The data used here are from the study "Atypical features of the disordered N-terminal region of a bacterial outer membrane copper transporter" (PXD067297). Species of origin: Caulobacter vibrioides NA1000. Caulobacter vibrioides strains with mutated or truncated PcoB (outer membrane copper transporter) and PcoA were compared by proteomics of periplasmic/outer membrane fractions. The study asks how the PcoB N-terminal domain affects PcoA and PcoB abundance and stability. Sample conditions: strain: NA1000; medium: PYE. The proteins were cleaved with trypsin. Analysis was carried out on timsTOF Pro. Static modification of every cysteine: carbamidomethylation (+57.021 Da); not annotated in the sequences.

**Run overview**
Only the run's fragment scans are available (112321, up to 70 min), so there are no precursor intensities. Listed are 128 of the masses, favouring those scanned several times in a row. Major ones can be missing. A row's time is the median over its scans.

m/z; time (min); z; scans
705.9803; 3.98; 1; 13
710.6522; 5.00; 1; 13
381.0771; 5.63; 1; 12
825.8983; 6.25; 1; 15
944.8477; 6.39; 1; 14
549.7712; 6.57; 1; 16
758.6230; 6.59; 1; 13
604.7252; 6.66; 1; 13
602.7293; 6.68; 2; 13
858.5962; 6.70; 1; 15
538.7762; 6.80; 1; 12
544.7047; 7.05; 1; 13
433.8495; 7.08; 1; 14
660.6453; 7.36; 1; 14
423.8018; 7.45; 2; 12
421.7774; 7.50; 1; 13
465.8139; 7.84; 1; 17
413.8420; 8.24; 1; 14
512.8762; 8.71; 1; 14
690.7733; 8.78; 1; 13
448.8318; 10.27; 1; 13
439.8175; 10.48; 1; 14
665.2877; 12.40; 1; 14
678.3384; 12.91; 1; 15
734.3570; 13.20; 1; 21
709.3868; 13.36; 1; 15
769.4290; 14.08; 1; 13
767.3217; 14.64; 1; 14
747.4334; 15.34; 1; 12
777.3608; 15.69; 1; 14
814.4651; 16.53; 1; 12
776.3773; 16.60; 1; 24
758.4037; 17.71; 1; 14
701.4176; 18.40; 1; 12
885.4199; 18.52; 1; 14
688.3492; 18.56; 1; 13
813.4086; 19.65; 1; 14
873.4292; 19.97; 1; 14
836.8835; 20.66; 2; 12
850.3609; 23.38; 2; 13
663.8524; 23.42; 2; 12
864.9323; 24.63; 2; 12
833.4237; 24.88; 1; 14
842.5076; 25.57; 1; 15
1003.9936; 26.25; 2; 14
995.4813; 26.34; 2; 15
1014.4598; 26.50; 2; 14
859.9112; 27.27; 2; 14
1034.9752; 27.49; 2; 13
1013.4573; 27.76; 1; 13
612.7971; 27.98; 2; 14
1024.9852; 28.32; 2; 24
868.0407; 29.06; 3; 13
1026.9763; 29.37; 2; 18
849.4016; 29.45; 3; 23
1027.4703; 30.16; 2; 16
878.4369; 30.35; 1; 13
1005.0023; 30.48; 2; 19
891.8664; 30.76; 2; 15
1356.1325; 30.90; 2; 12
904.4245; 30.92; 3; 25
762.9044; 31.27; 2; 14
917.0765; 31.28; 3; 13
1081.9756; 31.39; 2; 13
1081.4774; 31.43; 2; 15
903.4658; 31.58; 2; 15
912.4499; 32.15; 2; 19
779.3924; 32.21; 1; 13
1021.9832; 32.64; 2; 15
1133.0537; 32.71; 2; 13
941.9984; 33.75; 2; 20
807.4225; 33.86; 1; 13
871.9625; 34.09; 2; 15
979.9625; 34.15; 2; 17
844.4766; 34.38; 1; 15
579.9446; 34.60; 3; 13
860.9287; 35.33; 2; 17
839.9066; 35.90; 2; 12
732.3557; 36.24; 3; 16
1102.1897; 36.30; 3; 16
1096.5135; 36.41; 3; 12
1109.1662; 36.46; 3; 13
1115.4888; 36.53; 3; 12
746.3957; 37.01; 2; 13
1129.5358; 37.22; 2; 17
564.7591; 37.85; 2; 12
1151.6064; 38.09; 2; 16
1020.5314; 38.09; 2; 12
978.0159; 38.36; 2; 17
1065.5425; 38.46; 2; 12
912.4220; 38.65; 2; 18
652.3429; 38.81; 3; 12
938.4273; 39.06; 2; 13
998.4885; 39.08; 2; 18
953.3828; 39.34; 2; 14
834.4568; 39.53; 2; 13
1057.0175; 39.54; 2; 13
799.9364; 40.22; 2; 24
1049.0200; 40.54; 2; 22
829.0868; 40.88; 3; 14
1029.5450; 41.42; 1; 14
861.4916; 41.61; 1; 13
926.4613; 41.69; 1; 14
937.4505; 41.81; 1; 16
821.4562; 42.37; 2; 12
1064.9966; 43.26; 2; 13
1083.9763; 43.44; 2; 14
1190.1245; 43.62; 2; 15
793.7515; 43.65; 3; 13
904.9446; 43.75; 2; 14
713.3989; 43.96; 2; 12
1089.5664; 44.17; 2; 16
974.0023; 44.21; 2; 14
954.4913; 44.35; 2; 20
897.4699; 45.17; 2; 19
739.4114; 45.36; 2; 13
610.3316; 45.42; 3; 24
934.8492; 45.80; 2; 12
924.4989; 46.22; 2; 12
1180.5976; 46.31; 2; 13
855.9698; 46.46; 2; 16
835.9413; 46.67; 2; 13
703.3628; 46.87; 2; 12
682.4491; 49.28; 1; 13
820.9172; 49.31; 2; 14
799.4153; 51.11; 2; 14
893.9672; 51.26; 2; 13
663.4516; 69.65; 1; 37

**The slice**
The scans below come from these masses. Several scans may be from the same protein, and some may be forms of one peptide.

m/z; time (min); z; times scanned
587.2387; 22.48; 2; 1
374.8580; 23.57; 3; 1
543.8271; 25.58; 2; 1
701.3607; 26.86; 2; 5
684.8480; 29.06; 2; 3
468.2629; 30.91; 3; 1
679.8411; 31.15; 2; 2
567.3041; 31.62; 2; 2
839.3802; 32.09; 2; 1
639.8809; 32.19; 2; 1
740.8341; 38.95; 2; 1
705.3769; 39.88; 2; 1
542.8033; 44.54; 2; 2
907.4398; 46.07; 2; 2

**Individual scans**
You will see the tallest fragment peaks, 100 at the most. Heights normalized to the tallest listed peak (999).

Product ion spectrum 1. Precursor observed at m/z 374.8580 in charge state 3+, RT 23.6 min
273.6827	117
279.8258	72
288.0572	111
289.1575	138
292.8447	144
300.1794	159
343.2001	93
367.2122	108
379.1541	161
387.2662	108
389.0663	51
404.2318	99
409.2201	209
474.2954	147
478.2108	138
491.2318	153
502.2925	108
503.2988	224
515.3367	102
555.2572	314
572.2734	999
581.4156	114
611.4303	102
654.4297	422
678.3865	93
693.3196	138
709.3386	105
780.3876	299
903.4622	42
What it could be:
1) TQIAHYFSR (probable)
Fragment assignments:
b3	343.20
y3	409.22
y4-NH3	555.26
y4	572.27
y5	709.34
y6	780.39

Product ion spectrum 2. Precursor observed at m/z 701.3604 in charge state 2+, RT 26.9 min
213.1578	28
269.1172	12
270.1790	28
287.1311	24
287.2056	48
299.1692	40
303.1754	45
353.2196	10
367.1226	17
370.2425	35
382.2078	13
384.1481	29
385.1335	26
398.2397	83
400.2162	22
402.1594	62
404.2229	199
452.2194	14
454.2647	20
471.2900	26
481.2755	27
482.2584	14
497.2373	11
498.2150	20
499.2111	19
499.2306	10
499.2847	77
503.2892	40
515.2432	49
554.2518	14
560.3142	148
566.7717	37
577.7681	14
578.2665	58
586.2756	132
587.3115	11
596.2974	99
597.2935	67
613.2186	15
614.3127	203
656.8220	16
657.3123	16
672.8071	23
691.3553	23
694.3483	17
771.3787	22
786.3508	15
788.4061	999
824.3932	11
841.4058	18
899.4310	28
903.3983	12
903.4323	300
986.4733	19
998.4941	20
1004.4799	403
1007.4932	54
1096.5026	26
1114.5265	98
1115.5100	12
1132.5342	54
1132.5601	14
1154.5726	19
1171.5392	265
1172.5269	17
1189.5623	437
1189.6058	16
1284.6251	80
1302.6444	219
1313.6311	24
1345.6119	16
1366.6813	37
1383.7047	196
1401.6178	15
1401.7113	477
What it could be:
1) VLGQTDPMGVTGAR (confident)
Fragment assignments:
b2	213.16
b3	270.18
int LGQ	299.17
y3	303.18
a4	370.24
b4	398.24
int LGQT	400.22
int GQTD	402.16
y4	404.22
y9^2+	452.22
a5	471.29
b5-H2O	481.28
b5-NH3	482.26
b5	499.28
y5	503.29
y6	560.31
y11^2+	566.77
y12-H2O^2+	586.28
b6-H2O	596.30
b6-NH3	597.29
b6	614.31
y7	691.36
b7-NH3	694.35
y8-NH3	771.38
y8	788.41
b8-H2O	824.39
b9	899.43
y9	903.43
y10-H2O	986.47
b10	998.49
y10	1004.48
y11-H2O	1114.53
y11-NH3	1115.51
y11	1132.53
y12-H2O	1171.54
y12-NH3	1172.53
y12	1189.56
y13-H2O	1284.63
y13	1302.64
precursor	1401.71

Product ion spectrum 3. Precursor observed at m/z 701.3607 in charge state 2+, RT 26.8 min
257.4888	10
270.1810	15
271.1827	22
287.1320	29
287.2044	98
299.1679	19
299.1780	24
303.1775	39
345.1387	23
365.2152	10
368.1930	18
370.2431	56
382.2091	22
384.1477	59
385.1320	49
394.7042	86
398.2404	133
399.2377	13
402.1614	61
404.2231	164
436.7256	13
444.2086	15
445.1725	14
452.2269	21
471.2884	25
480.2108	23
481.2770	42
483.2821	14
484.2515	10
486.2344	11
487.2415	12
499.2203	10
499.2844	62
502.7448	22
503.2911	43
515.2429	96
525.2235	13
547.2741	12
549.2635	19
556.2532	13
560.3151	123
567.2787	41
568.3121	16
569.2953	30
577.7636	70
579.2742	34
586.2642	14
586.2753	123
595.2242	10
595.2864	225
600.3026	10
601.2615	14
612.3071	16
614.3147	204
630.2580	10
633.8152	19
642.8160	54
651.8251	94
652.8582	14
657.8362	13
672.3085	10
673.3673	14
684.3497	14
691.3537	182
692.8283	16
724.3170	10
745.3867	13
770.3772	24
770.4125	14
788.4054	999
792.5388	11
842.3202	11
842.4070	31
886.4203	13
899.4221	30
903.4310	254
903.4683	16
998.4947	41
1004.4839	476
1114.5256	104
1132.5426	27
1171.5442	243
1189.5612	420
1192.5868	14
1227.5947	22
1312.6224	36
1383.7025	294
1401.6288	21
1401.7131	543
The same precursor as scan 2 and at about the same time. The peaks in common include scan 2's y6, y7, y8, y9, y9^2+, y10, y11 and y12.
What it could be:
1) VLGQTDPMGVTGAR (confident)
Fragment assignments:
b3	270.18
int GQT	287.13
y3	303.18
int QTD	345.14
a4	370.24
y8^2+	394.70
b4	398.24
int GQTD	402.16
y4	404.22
int TDPM	445.17
y9^2+	452.23
a5	471.29
b5-H2O	481.28
int PMGVT	486.23
b5	499.28
y10^2+	502.74
y5	503.29
y6	560.32
y12-H2O^2+	586.28
y12^2+	595.29
b6	614.31
y13-H2O^2+	642.82
y13^2+	651.83
y7	691.35
y8	788.41
b8	842.41
y9-NH3	886.42
b9	899.42
y9	903.43
b10	998.49
y10	1004.48
y11-H2O	1114.53
y11	1132.54
y12-H2O	1171.54
y12	1189.56
b13	1227.59
precursor	1401.71

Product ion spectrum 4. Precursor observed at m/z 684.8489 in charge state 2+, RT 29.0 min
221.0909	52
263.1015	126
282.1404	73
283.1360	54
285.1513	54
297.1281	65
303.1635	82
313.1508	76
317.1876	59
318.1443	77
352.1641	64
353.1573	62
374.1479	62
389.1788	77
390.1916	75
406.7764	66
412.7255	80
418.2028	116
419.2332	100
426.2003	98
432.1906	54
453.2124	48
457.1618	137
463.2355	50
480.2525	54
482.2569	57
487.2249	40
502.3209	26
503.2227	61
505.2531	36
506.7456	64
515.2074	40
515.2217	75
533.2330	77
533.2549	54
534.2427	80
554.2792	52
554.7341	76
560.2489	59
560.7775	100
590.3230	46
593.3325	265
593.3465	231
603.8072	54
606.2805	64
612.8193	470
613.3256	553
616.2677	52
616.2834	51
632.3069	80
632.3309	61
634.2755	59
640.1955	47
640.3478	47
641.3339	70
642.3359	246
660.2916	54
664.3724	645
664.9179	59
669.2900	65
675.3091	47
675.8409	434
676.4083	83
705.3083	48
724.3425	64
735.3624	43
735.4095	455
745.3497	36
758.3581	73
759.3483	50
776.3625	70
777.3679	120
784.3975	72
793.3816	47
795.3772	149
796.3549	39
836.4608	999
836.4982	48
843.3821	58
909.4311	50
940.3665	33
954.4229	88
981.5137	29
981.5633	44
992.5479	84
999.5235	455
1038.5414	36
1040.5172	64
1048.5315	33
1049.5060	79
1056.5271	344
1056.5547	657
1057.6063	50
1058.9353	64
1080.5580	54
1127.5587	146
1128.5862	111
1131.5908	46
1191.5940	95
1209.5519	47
What it could be:
1) SGPAGYTAAIYAAR (confident)
Fragment assignments:
int GY	221.09
b4	313.15
y3	317.19
b5-H2O	352.16
int PAGY	389.18
y4-NH3	463.24
y4	480.25
b6-H2O	515.22
b6	533.23
y5	593.35
y12-H2O^2+	603.81
y12^2+	612.82
y12^2+ M+1	613.33
b7-H2O	616.27
y13-H2O^2+	632.33
b7	634.28
y13^2+	641.33
y6	664.37
precursor-H2O^2+	675.84
b8	705.31
y7	735.41
b9-H2O	758.36
b9	776.36
y8	836.46
y9-H2O	981.51
y9	999.52
y10-H2O	1038.54
y10	1056.55

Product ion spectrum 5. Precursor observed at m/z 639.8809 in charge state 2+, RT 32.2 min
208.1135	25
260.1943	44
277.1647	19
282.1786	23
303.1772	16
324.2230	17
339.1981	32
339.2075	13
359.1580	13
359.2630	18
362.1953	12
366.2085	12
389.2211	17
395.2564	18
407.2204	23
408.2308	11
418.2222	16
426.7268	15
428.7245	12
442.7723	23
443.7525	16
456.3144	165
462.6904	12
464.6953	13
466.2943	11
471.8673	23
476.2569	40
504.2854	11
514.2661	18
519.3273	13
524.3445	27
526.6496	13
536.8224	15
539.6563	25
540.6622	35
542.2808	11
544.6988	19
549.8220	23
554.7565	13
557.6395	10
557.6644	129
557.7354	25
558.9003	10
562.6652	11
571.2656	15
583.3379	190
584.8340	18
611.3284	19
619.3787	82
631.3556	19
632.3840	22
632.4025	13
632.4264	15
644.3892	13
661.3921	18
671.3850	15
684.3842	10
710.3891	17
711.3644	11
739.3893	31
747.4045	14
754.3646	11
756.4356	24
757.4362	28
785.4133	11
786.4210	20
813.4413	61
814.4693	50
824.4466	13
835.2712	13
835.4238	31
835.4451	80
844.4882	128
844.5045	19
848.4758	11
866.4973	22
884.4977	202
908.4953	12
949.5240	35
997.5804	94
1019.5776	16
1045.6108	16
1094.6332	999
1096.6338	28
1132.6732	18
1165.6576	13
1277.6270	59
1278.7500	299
What it could be:
1) LAPLAGHYPVLK (confident)
Fragment assignments:
y2	260.19
b3	282.18
int PLAG	339.20
y3	359.26
b4	395.26
y4	456.31
b5	466.29
int PLAGH	476.26
y11^2+	583.34
y5	619.38
precursor-NH3^2+	631.36
y6	756.44
y7	813.44
y8	884.50
y9	997.58
b10	1019.58
y10	1094.63
y11	1165.66
precursor	1278.75

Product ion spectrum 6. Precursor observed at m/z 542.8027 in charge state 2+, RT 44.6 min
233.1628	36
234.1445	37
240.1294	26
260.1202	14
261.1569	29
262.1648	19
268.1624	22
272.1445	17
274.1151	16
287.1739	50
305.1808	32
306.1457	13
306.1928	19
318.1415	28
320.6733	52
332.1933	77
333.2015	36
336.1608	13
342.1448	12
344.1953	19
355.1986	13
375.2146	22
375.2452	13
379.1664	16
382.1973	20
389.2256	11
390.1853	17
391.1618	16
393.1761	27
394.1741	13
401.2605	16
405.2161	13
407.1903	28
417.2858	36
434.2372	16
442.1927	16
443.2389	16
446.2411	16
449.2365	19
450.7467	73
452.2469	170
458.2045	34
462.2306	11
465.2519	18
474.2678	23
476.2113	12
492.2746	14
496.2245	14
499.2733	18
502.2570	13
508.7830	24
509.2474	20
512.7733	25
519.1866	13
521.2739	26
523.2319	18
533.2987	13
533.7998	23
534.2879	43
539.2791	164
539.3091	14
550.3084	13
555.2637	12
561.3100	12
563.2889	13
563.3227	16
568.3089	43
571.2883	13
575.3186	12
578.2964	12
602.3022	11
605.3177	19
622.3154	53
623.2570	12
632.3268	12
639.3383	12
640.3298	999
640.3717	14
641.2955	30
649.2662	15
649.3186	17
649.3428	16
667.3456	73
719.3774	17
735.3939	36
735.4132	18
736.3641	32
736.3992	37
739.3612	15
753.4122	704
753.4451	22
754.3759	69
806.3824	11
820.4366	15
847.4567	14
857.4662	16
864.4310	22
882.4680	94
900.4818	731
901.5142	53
What it could be:
1) ALFLTSFASK (confident)
Fragment assignments:
int LF-CO	233.16
y2	234.14
int LF	261.16
y3-H2O	287.17
y3	305.18
int SFA	306.15
y6^2+	320.67
b3	332.19
int SFAS	393.18
int TSFA	407.19
y4-H2O	434.24
int FLTS	449.24
y8^2+	450.75
y4	452.25
y5-H2O	521.27
precursor-H2O^2+	533.80
precursor-NH3^2+	534.29
y5	539.28
y6-H2O	622.32
y6	640.33
y7-H2O	735.41
y7-NH3	736.40
y7	753.41
y8-H2O	882.47
y8	900.48

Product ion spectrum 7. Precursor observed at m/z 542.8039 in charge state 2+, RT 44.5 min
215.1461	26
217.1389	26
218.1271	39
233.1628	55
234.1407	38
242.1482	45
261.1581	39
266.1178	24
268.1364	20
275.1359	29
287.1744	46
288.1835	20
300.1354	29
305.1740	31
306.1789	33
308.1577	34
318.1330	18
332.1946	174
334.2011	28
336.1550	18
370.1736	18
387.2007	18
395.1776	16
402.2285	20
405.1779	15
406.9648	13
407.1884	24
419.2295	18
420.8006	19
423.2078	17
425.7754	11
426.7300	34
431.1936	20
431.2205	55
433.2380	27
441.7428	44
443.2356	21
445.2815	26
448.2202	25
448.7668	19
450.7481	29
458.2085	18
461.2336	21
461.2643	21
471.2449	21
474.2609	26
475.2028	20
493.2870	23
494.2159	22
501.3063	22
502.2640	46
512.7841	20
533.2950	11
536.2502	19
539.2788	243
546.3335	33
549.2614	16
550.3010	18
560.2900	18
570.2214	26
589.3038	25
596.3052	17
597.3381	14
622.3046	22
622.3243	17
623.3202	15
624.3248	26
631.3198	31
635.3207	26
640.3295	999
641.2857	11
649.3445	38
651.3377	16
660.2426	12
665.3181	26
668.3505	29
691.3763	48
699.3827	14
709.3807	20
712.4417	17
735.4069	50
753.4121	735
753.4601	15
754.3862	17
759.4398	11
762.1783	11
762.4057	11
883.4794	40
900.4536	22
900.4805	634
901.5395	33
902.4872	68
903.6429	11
The same precursor as scan 6 and at about the same time. Recurring here: scan 6's b3, y2, y5, y6, y7, y8 and y8^2+.
What it could be:
1) ALFLTSFASK (confident)
Fragment assignments:
int LF-CO	233.16
y2	234.14
int LF	261.16
y3-H2O	287.17
b3	332.19
int TSF	336.16
int TSFA	407.19
y8-H2O^2+	441.74
b4	445.28
y8^2+	450.75
y5	539.28
b5	546.33
y6-H2O	622.32
y6	640.33
y7-H2O	735.41
y7	753.41
b7-H2O	762.41
y8	900.48

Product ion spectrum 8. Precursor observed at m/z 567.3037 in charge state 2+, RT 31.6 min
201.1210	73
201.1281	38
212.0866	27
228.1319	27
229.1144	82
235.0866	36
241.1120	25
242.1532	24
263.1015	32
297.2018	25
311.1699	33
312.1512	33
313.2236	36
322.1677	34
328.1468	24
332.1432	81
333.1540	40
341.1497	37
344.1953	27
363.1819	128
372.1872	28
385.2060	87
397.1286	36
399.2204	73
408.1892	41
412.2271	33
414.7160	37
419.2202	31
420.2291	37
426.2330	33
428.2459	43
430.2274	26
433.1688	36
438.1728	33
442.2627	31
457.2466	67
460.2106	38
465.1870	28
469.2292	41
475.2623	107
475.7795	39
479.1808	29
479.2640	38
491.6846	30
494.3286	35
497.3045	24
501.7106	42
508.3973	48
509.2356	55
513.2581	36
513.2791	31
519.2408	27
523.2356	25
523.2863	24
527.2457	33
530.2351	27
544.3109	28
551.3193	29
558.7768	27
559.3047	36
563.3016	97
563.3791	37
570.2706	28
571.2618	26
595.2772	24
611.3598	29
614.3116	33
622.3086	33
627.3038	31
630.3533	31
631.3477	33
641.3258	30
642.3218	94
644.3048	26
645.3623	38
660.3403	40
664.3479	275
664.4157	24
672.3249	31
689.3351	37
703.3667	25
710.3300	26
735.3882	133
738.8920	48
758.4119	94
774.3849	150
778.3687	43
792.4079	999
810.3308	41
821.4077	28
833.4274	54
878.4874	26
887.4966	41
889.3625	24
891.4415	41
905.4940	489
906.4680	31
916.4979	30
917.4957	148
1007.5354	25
What it could be:
1) DLLGATSITDK (confident)
Fragment assignments:
a2	201.12
b2	229.11
y3	363.18
b4	399.22
y5	563.30
y6	664.35
y7	735.39
y8-H2O	774.38
y8	792.41
y9-H2O	887.50
y9	905.49

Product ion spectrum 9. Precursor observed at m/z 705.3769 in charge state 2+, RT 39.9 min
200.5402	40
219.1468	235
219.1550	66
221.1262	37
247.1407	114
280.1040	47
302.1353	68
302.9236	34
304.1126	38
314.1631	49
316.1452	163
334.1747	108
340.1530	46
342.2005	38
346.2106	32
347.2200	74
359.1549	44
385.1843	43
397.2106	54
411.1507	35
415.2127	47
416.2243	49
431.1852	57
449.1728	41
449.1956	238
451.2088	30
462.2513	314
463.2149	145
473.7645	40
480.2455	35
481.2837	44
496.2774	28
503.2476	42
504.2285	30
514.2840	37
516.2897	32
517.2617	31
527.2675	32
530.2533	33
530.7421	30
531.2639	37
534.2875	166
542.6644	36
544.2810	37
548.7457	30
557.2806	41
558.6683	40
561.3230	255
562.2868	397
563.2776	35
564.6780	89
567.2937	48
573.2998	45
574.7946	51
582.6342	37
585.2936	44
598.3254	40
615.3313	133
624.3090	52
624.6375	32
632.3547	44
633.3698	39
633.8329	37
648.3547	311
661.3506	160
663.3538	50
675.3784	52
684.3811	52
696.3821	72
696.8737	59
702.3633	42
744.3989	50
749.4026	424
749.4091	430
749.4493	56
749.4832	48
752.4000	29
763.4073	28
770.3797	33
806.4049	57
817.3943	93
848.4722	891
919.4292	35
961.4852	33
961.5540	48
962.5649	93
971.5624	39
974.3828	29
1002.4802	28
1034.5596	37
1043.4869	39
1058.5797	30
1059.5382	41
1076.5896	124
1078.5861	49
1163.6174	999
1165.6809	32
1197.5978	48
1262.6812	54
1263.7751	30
What it could be:
1) FVSDIVTSVDLSK (confident)
Fragment assignments:
a2	219.15
b2	247.14
int VSD	302.14
b3	334.17
y8-NH3^2+	416.22
b4-H2O	431.19
b4	449.20
y4	462.25
y9^2+	481.28
a5	534.29
b5-H2O	544.28
y5	561.32
b5	562.29
y11-H2O^2+	573.30
y6	648.35
b6	661.35
precursor-H2O^2+	696.38
precursor-NH3^2+	696.87
b7-H2O	744.40
y7	749.40
y8	848.47
y9	961.55
y10-H2O	1058.58
y10	1076.59
y11	1163.62
y12	1262.68

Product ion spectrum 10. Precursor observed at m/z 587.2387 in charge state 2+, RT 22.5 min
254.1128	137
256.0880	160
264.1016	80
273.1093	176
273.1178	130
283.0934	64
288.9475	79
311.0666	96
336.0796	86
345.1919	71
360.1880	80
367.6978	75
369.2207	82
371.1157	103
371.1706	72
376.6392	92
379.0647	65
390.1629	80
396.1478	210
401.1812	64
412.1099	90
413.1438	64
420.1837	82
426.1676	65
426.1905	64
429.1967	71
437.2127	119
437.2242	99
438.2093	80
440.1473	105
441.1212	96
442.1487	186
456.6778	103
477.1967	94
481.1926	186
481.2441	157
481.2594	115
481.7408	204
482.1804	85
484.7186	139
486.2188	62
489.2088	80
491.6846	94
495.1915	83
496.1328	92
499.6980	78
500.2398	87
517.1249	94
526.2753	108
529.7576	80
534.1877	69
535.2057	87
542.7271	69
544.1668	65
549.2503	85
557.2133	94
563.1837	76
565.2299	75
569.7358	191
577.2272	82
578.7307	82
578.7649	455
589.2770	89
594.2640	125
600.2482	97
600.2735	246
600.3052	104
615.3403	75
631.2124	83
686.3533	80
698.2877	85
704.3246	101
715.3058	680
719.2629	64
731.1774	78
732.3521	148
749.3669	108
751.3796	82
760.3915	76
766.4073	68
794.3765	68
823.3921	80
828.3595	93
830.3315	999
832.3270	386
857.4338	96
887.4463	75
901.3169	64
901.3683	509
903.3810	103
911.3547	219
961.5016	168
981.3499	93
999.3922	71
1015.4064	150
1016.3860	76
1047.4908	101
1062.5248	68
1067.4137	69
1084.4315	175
What it could be:
1) ASNADDYFDR (confident)
Fragment assignments:
b3-NH3	256.09
b3	273.12
y3-NH3	420.18
int DYF	426.17
y3	437.21
b5-NH3	442.15
y8-NH3^2+	499.70
y9-H2O^2+	542.73
precursor-NH3^2+	578.73
y4	600.27
y5-NH3	698.29
y5	715.31
b7-H2O	719.26
y6	830.33
y7	901.37
b9-H2O	981.35
y8	1015.41
y9-H2O	1084.43

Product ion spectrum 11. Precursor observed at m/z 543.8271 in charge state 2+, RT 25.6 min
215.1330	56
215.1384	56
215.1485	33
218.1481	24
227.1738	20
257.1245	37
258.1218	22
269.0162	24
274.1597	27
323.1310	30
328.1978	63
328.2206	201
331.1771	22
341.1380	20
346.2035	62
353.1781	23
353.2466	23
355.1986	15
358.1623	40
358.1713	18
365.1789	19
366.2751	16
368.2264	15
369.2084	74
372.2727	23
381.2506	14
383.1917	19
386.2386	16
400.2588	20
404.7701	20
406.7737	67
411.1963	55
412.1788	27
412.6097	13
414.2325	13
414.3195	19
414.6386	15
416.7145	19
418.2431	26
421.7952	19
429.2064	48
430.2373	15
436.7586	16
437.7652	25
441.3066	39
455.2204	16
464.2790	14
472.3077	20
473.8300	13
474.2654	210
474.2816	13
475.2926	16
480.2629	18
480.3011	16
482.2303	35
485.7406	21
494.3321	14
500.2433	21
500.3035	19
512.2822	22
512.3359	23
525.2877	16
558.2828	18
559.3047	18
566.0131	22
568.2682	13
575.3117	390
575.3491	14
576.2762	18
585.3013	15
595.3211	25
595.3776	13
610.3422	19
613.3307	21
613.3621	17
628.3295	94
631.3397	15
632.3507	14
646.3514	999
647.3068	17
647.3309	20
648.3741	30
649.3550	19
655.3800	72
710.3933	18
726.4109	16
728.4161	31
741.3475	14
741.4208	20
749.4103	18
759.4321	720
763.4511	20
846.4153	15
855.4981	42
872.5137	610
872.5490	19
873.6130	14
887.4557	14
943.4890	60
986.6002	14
What it could be:
1) TIIIATGAQAK (confident)
Fragment assignments:
b2	215.14
y2	218.15
int II	227.17
int GAQ	257.12
y3-H2O	328.20
b3	328.22
y3	346.20
int TGAQ	358.17
y9^2+	436.76
b4	441.31
y5	474.27
b5-H2O	494.33
b5	512.34
y6-NH3	558.28
y6	575.31
b6-H2O	595.38
y7-H2O	628.33
y7	646.35
y8-H2O	741.42
y8	759.43
y9-NH3	855.50
y9	872.51

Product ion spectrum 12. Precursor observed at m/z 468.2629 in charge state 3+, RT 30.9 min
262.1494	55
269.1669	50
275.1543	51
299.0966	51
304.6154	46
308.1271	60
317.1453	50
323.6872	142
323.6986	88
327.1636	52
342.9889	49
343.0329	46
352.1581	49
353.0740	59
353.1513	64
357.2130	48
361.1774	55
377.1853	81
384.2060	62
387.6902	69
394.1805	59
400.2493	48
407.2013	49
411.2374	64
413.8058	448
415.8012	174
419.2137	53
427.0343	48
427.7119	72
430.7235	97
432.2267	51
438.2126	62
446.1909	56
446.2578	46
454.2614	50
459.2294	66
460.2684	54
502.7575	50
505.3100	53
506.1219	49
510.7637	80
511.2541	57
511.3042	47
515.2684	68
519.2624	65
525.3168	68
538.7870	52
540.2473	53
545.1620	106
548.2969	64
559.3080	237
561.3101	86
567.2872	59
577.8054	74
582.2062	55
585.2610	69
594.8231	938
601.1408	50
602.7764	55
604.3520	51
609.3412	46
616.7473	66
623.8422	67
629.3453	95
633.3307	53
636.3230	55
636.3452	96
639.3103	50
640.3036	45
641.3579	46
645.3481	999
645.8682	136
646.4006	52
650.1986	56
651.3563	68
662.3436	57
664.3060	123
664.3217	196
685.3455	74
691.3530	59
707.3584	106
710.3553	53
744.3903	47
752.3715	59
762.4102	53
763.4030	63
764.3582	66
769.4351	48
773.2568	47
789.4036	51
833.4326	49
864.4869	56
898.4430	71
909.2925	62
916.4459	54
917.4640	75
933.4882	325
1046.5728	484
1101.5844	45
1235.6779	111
What it could be:
1) ITAALATDAFRPR (confident)
Fragment assignments:
b4	357.21
y10^2+	559.31
y11^2+	594.82
y5-NH3	629.35
y12-H2O^2+	636.35
y12^2+	645.35
y8	933.49
y9	1046.57

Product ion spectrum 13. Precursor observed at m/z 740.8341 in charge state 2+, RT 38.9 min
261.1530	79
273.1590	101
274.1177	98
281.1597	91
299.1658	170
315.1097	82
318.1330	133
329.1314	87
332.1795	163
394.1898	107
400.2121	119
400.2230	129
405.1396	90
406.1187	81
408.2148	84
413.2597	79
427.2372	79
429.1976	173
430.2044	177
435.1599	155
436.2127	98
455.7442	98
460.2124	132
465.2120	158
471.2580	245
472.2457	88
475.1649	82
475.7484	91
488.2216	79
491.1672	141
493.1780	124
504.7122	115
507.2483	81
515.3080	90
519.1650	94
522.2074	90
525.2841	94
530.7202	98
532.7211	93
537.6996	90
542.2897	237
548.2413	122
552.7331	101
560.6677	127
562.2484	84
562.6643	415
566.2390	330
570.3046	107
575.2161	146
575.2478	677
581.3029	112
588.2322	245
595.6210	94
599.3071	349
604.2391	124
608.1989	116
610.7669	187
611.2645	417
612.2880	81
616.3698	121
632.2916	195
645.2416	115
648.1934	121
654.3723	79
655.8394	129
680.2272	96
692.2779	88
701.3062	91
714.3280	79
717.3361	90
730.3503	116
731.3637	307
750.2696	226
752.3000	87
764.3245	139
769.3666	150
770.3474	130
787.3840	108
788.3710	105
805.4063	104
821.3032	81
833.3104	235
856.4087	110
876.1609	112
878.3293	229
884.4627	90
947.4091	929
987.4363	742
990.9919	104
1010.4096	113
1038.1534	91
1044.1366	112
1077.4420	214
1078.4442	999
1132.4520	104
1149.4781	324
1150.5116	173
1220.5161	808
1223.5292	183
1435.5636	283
What it could be:
1) QAVTAAGMGCMAALE (confident)
Fragment assignments:
b3-H2O	281.16
b3	299.17
y3	332.18
b4	400.22
int GMGC	406.12
b5	471.26
b6	542.29
b7-H2O	581.30
b7	599.31
b8	730.35
b9-H2O	769.37
b9-NH3	770.35
b9	787.38
b10	947.41
y10	1010.41
b11	1078.44
b12-NH3	1132.45
b12	1149.48
b13	1220.52

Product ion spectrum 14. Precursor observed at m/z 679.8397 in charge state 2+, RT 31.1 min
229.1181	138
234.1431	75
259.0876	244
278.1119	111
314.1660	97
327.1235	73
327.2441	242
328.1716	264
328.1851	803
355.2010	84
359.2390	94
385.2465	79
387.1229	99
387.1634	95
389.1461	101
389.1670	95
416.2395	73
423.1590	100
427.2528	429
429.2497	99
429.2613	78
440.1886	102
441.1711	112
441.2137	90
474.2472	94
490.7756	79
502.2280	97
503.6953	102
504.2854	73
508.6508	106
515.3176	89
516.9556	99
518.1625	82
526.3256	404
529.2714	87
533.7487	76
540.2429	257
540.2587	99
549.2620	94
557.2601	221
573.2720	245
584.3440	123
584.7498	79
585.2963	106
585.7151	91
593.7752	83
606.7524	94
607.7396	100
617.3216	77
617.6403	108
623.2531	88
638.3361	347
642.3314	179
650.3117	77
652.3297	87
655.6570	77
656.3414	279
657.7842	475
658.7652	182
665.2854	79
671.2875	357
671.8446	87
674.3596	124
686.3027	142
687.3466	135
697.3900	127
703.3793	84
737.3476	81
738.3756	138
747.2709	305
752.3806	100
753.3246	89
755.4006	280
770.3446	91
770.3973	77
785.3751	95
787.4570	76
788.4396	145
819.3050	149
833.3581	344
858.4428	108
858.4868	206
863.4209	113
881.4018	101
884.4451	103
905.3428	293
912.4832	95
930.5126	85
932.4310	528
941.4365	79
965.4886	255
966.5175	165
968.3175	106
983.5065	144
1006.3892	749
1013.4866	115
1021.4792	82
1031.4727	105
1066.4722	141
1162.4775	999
What it could be:
1) DVIVVGGGNTAVEE (likely)
Fragment assignments:
y2-H2O	259.09
b3	328.19
b4	427.25
b5	526.33
b8	697.39
y9	833.36
b10	912.48
y10	932.43
b11-H2O	965.49
b11	983.51
y11-H2O	1013.49

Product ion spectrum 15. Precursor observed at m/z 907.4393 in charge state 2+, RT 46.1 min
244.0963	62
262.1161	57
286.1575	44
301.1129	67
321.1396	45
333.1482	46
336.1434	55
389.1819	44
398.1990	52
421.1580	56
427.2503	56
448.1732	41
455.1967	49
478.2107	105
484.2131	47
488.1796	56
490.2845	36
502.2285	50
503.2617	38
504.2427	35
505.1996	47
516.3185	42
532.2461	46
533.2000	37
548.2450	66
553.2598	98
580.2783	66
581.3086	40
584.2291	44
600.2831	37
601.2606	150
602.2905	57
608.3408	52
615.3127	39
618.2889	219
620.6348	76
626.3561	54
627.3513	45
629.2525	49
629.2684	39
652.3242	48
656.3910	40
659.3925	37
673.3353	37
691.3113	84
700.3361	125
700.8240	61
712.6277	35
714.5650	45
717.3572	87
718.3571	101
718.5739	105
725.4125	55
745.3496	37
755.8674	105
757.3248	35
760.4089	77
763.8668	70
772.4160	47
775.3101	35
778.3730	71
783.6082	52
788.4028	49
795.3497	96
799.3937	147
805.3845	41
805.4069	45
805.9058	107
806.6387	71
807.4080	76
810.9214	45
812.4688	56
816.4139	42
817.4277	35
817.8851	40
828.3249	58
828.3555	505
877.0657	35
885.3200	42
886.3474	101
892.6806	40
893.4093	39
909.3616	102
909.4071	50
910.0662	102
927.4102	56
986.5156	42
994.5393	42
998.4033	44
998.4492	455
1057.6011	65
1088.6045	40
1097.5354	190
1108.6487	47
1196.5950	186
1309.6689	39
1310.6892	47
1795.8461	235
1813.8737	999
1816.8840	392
What it could be:
1) FNADGLVVAVAQHADTGE (confident)
Fragment assignments:
b2	262.12
int NAD	301.11
y4	421.16
b5-NH3	488.18
b5	505.20
b6-H2O	600.28
b6-NH3	601.26
b6	618.29
y6	629.25
b7-NH3	700.34
b7	717.36
y7	757.32
b8-NH3	799.39
b16^2+	805.41
b8	816.41
y8	828.36
y9-H2O	909.41
y9	927.41
b10	986.52
y10	998.45
y11	1097.54
y12	1196.60
y13	1309.67
precursor	1813.87

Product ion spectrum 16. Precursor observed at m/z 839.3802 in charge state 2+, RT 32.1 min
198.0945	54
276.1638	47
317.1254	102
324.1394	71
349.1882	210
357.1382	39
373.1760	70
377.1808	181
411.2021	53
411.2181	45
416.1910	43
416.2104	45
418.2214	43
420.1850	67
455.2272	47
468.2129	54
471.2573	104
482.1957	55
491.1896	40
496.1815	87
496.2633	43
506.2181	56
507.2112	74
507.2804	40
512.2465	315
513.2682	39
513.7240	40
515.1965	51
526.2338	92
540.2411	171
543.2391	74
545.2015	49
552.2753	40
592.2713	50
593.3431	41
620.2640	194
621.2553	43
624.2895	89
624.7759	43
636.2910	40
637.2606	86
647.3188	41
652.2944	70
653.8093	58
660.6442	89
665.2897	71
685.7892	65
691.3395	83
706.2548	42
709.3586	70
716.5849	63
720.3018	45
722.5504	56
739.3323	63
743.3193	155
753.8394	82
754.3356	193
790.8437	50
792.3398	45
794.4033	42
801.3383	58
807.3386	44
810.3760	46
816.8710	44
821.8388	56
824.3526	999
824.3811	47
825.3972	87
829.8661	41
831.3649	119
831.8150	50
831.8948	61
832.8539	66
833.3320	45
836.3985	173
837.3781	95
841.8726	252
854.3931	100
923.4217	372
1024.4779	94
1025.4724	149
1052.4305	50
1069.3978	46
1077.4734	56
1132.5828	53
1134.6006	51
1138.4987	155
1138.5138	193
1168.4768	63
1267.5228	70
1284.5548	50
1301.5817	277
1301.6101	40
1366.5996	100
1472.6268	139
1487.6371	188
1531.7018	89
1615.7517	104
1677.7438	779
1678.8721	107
What it could be:
1) TAGFYNTVGFNDDTR (confident)
Fragment assignments:
y2	276.16
a4	349.19
y3-H2O	373.18
b4	377.18
y4	506.22
a5	512.25
b5	540.24
y5	620.26
b6-NH3	637.26
y7-NH3	807.34
y7	824.35
b8-H2O	836.40
b8-NH3	837.38
b8	854.39
y8	923.42
y9	1024.48
y10	1138.51
y11-NH3	1284.55
y11	1301.58
y13-H2O	1487.64
precursor	1677.74

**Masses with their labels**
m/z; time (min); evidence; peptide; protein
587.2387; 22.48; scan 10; ASNADDYFDR; uxaC
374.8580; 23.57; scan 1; TQIAHYFSR; hisI
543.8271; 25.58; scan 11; TIIIATGAQAK; Thioredoxin reductase (A0A0H3CAF0)
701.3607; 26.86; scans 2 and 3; VLGQTDPMGVTGAR; Thioredoxin reductase (A0A0H3CAF0)
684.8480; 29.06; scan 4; SGPAGYTAAIYAAR; Thioredoxin reductase (A0A0H3CAF0)
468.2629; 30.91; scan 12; ITAALATDAFRPR; uxaC
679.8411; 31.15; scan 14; DVIVVGGGNTAVEE (uncertain); Thioredoxin reductase (A0A0H3CAF0), if the peptide is right
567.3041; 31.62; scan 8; DLLGATSITDK; Methylmalonyl CoA epimerase (A0A0H3C7Z1)
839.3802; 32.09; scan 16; TAGFYNTVGFNDDTR; uxaC
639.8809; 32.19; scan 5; LAPLAGHYPVLK; uxaC
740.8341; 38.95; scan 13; QAVTAAGMGCMAALE; Thioredoxin reductase (A0A0H3CAF0)
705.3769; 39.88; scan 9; FVSDIVTSVDLSK; Thioredoxin reductase (A0A0H3CAF0)
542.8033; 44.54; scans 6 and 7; ALFLTSFASK; Thioredoxin reductase (A0A0H3CAF0)
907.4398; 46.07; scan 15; FNADGLVVAVAQHADTGE; hisI

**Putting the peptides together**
- Scans 1 and 15: 2 peptides of Phosphoribosyl-AMP cyclohydrolase (hisI, B8GZS0). These scans cover residues 25-42 and 60-68 of its 139 residues.
- Scans 2, 3, 4, 6, 7, 9, 11 and 13: 6 peptides of Thioredoxin reductase (CCNA_02964, A0A0H3CAF0). These scans cover residues 16-29, 82-94, 111-121, 165-174, 211-224 and 293-307 of its 335 residues. Scan 14 may belong here too.
- Scans 5, 10, 12 and 16: 4 peptides of Uronate isomerase (uxaC, B8H5V4). These scans cover residues 133-155, 369-380 and 404-418 of its 487 residues.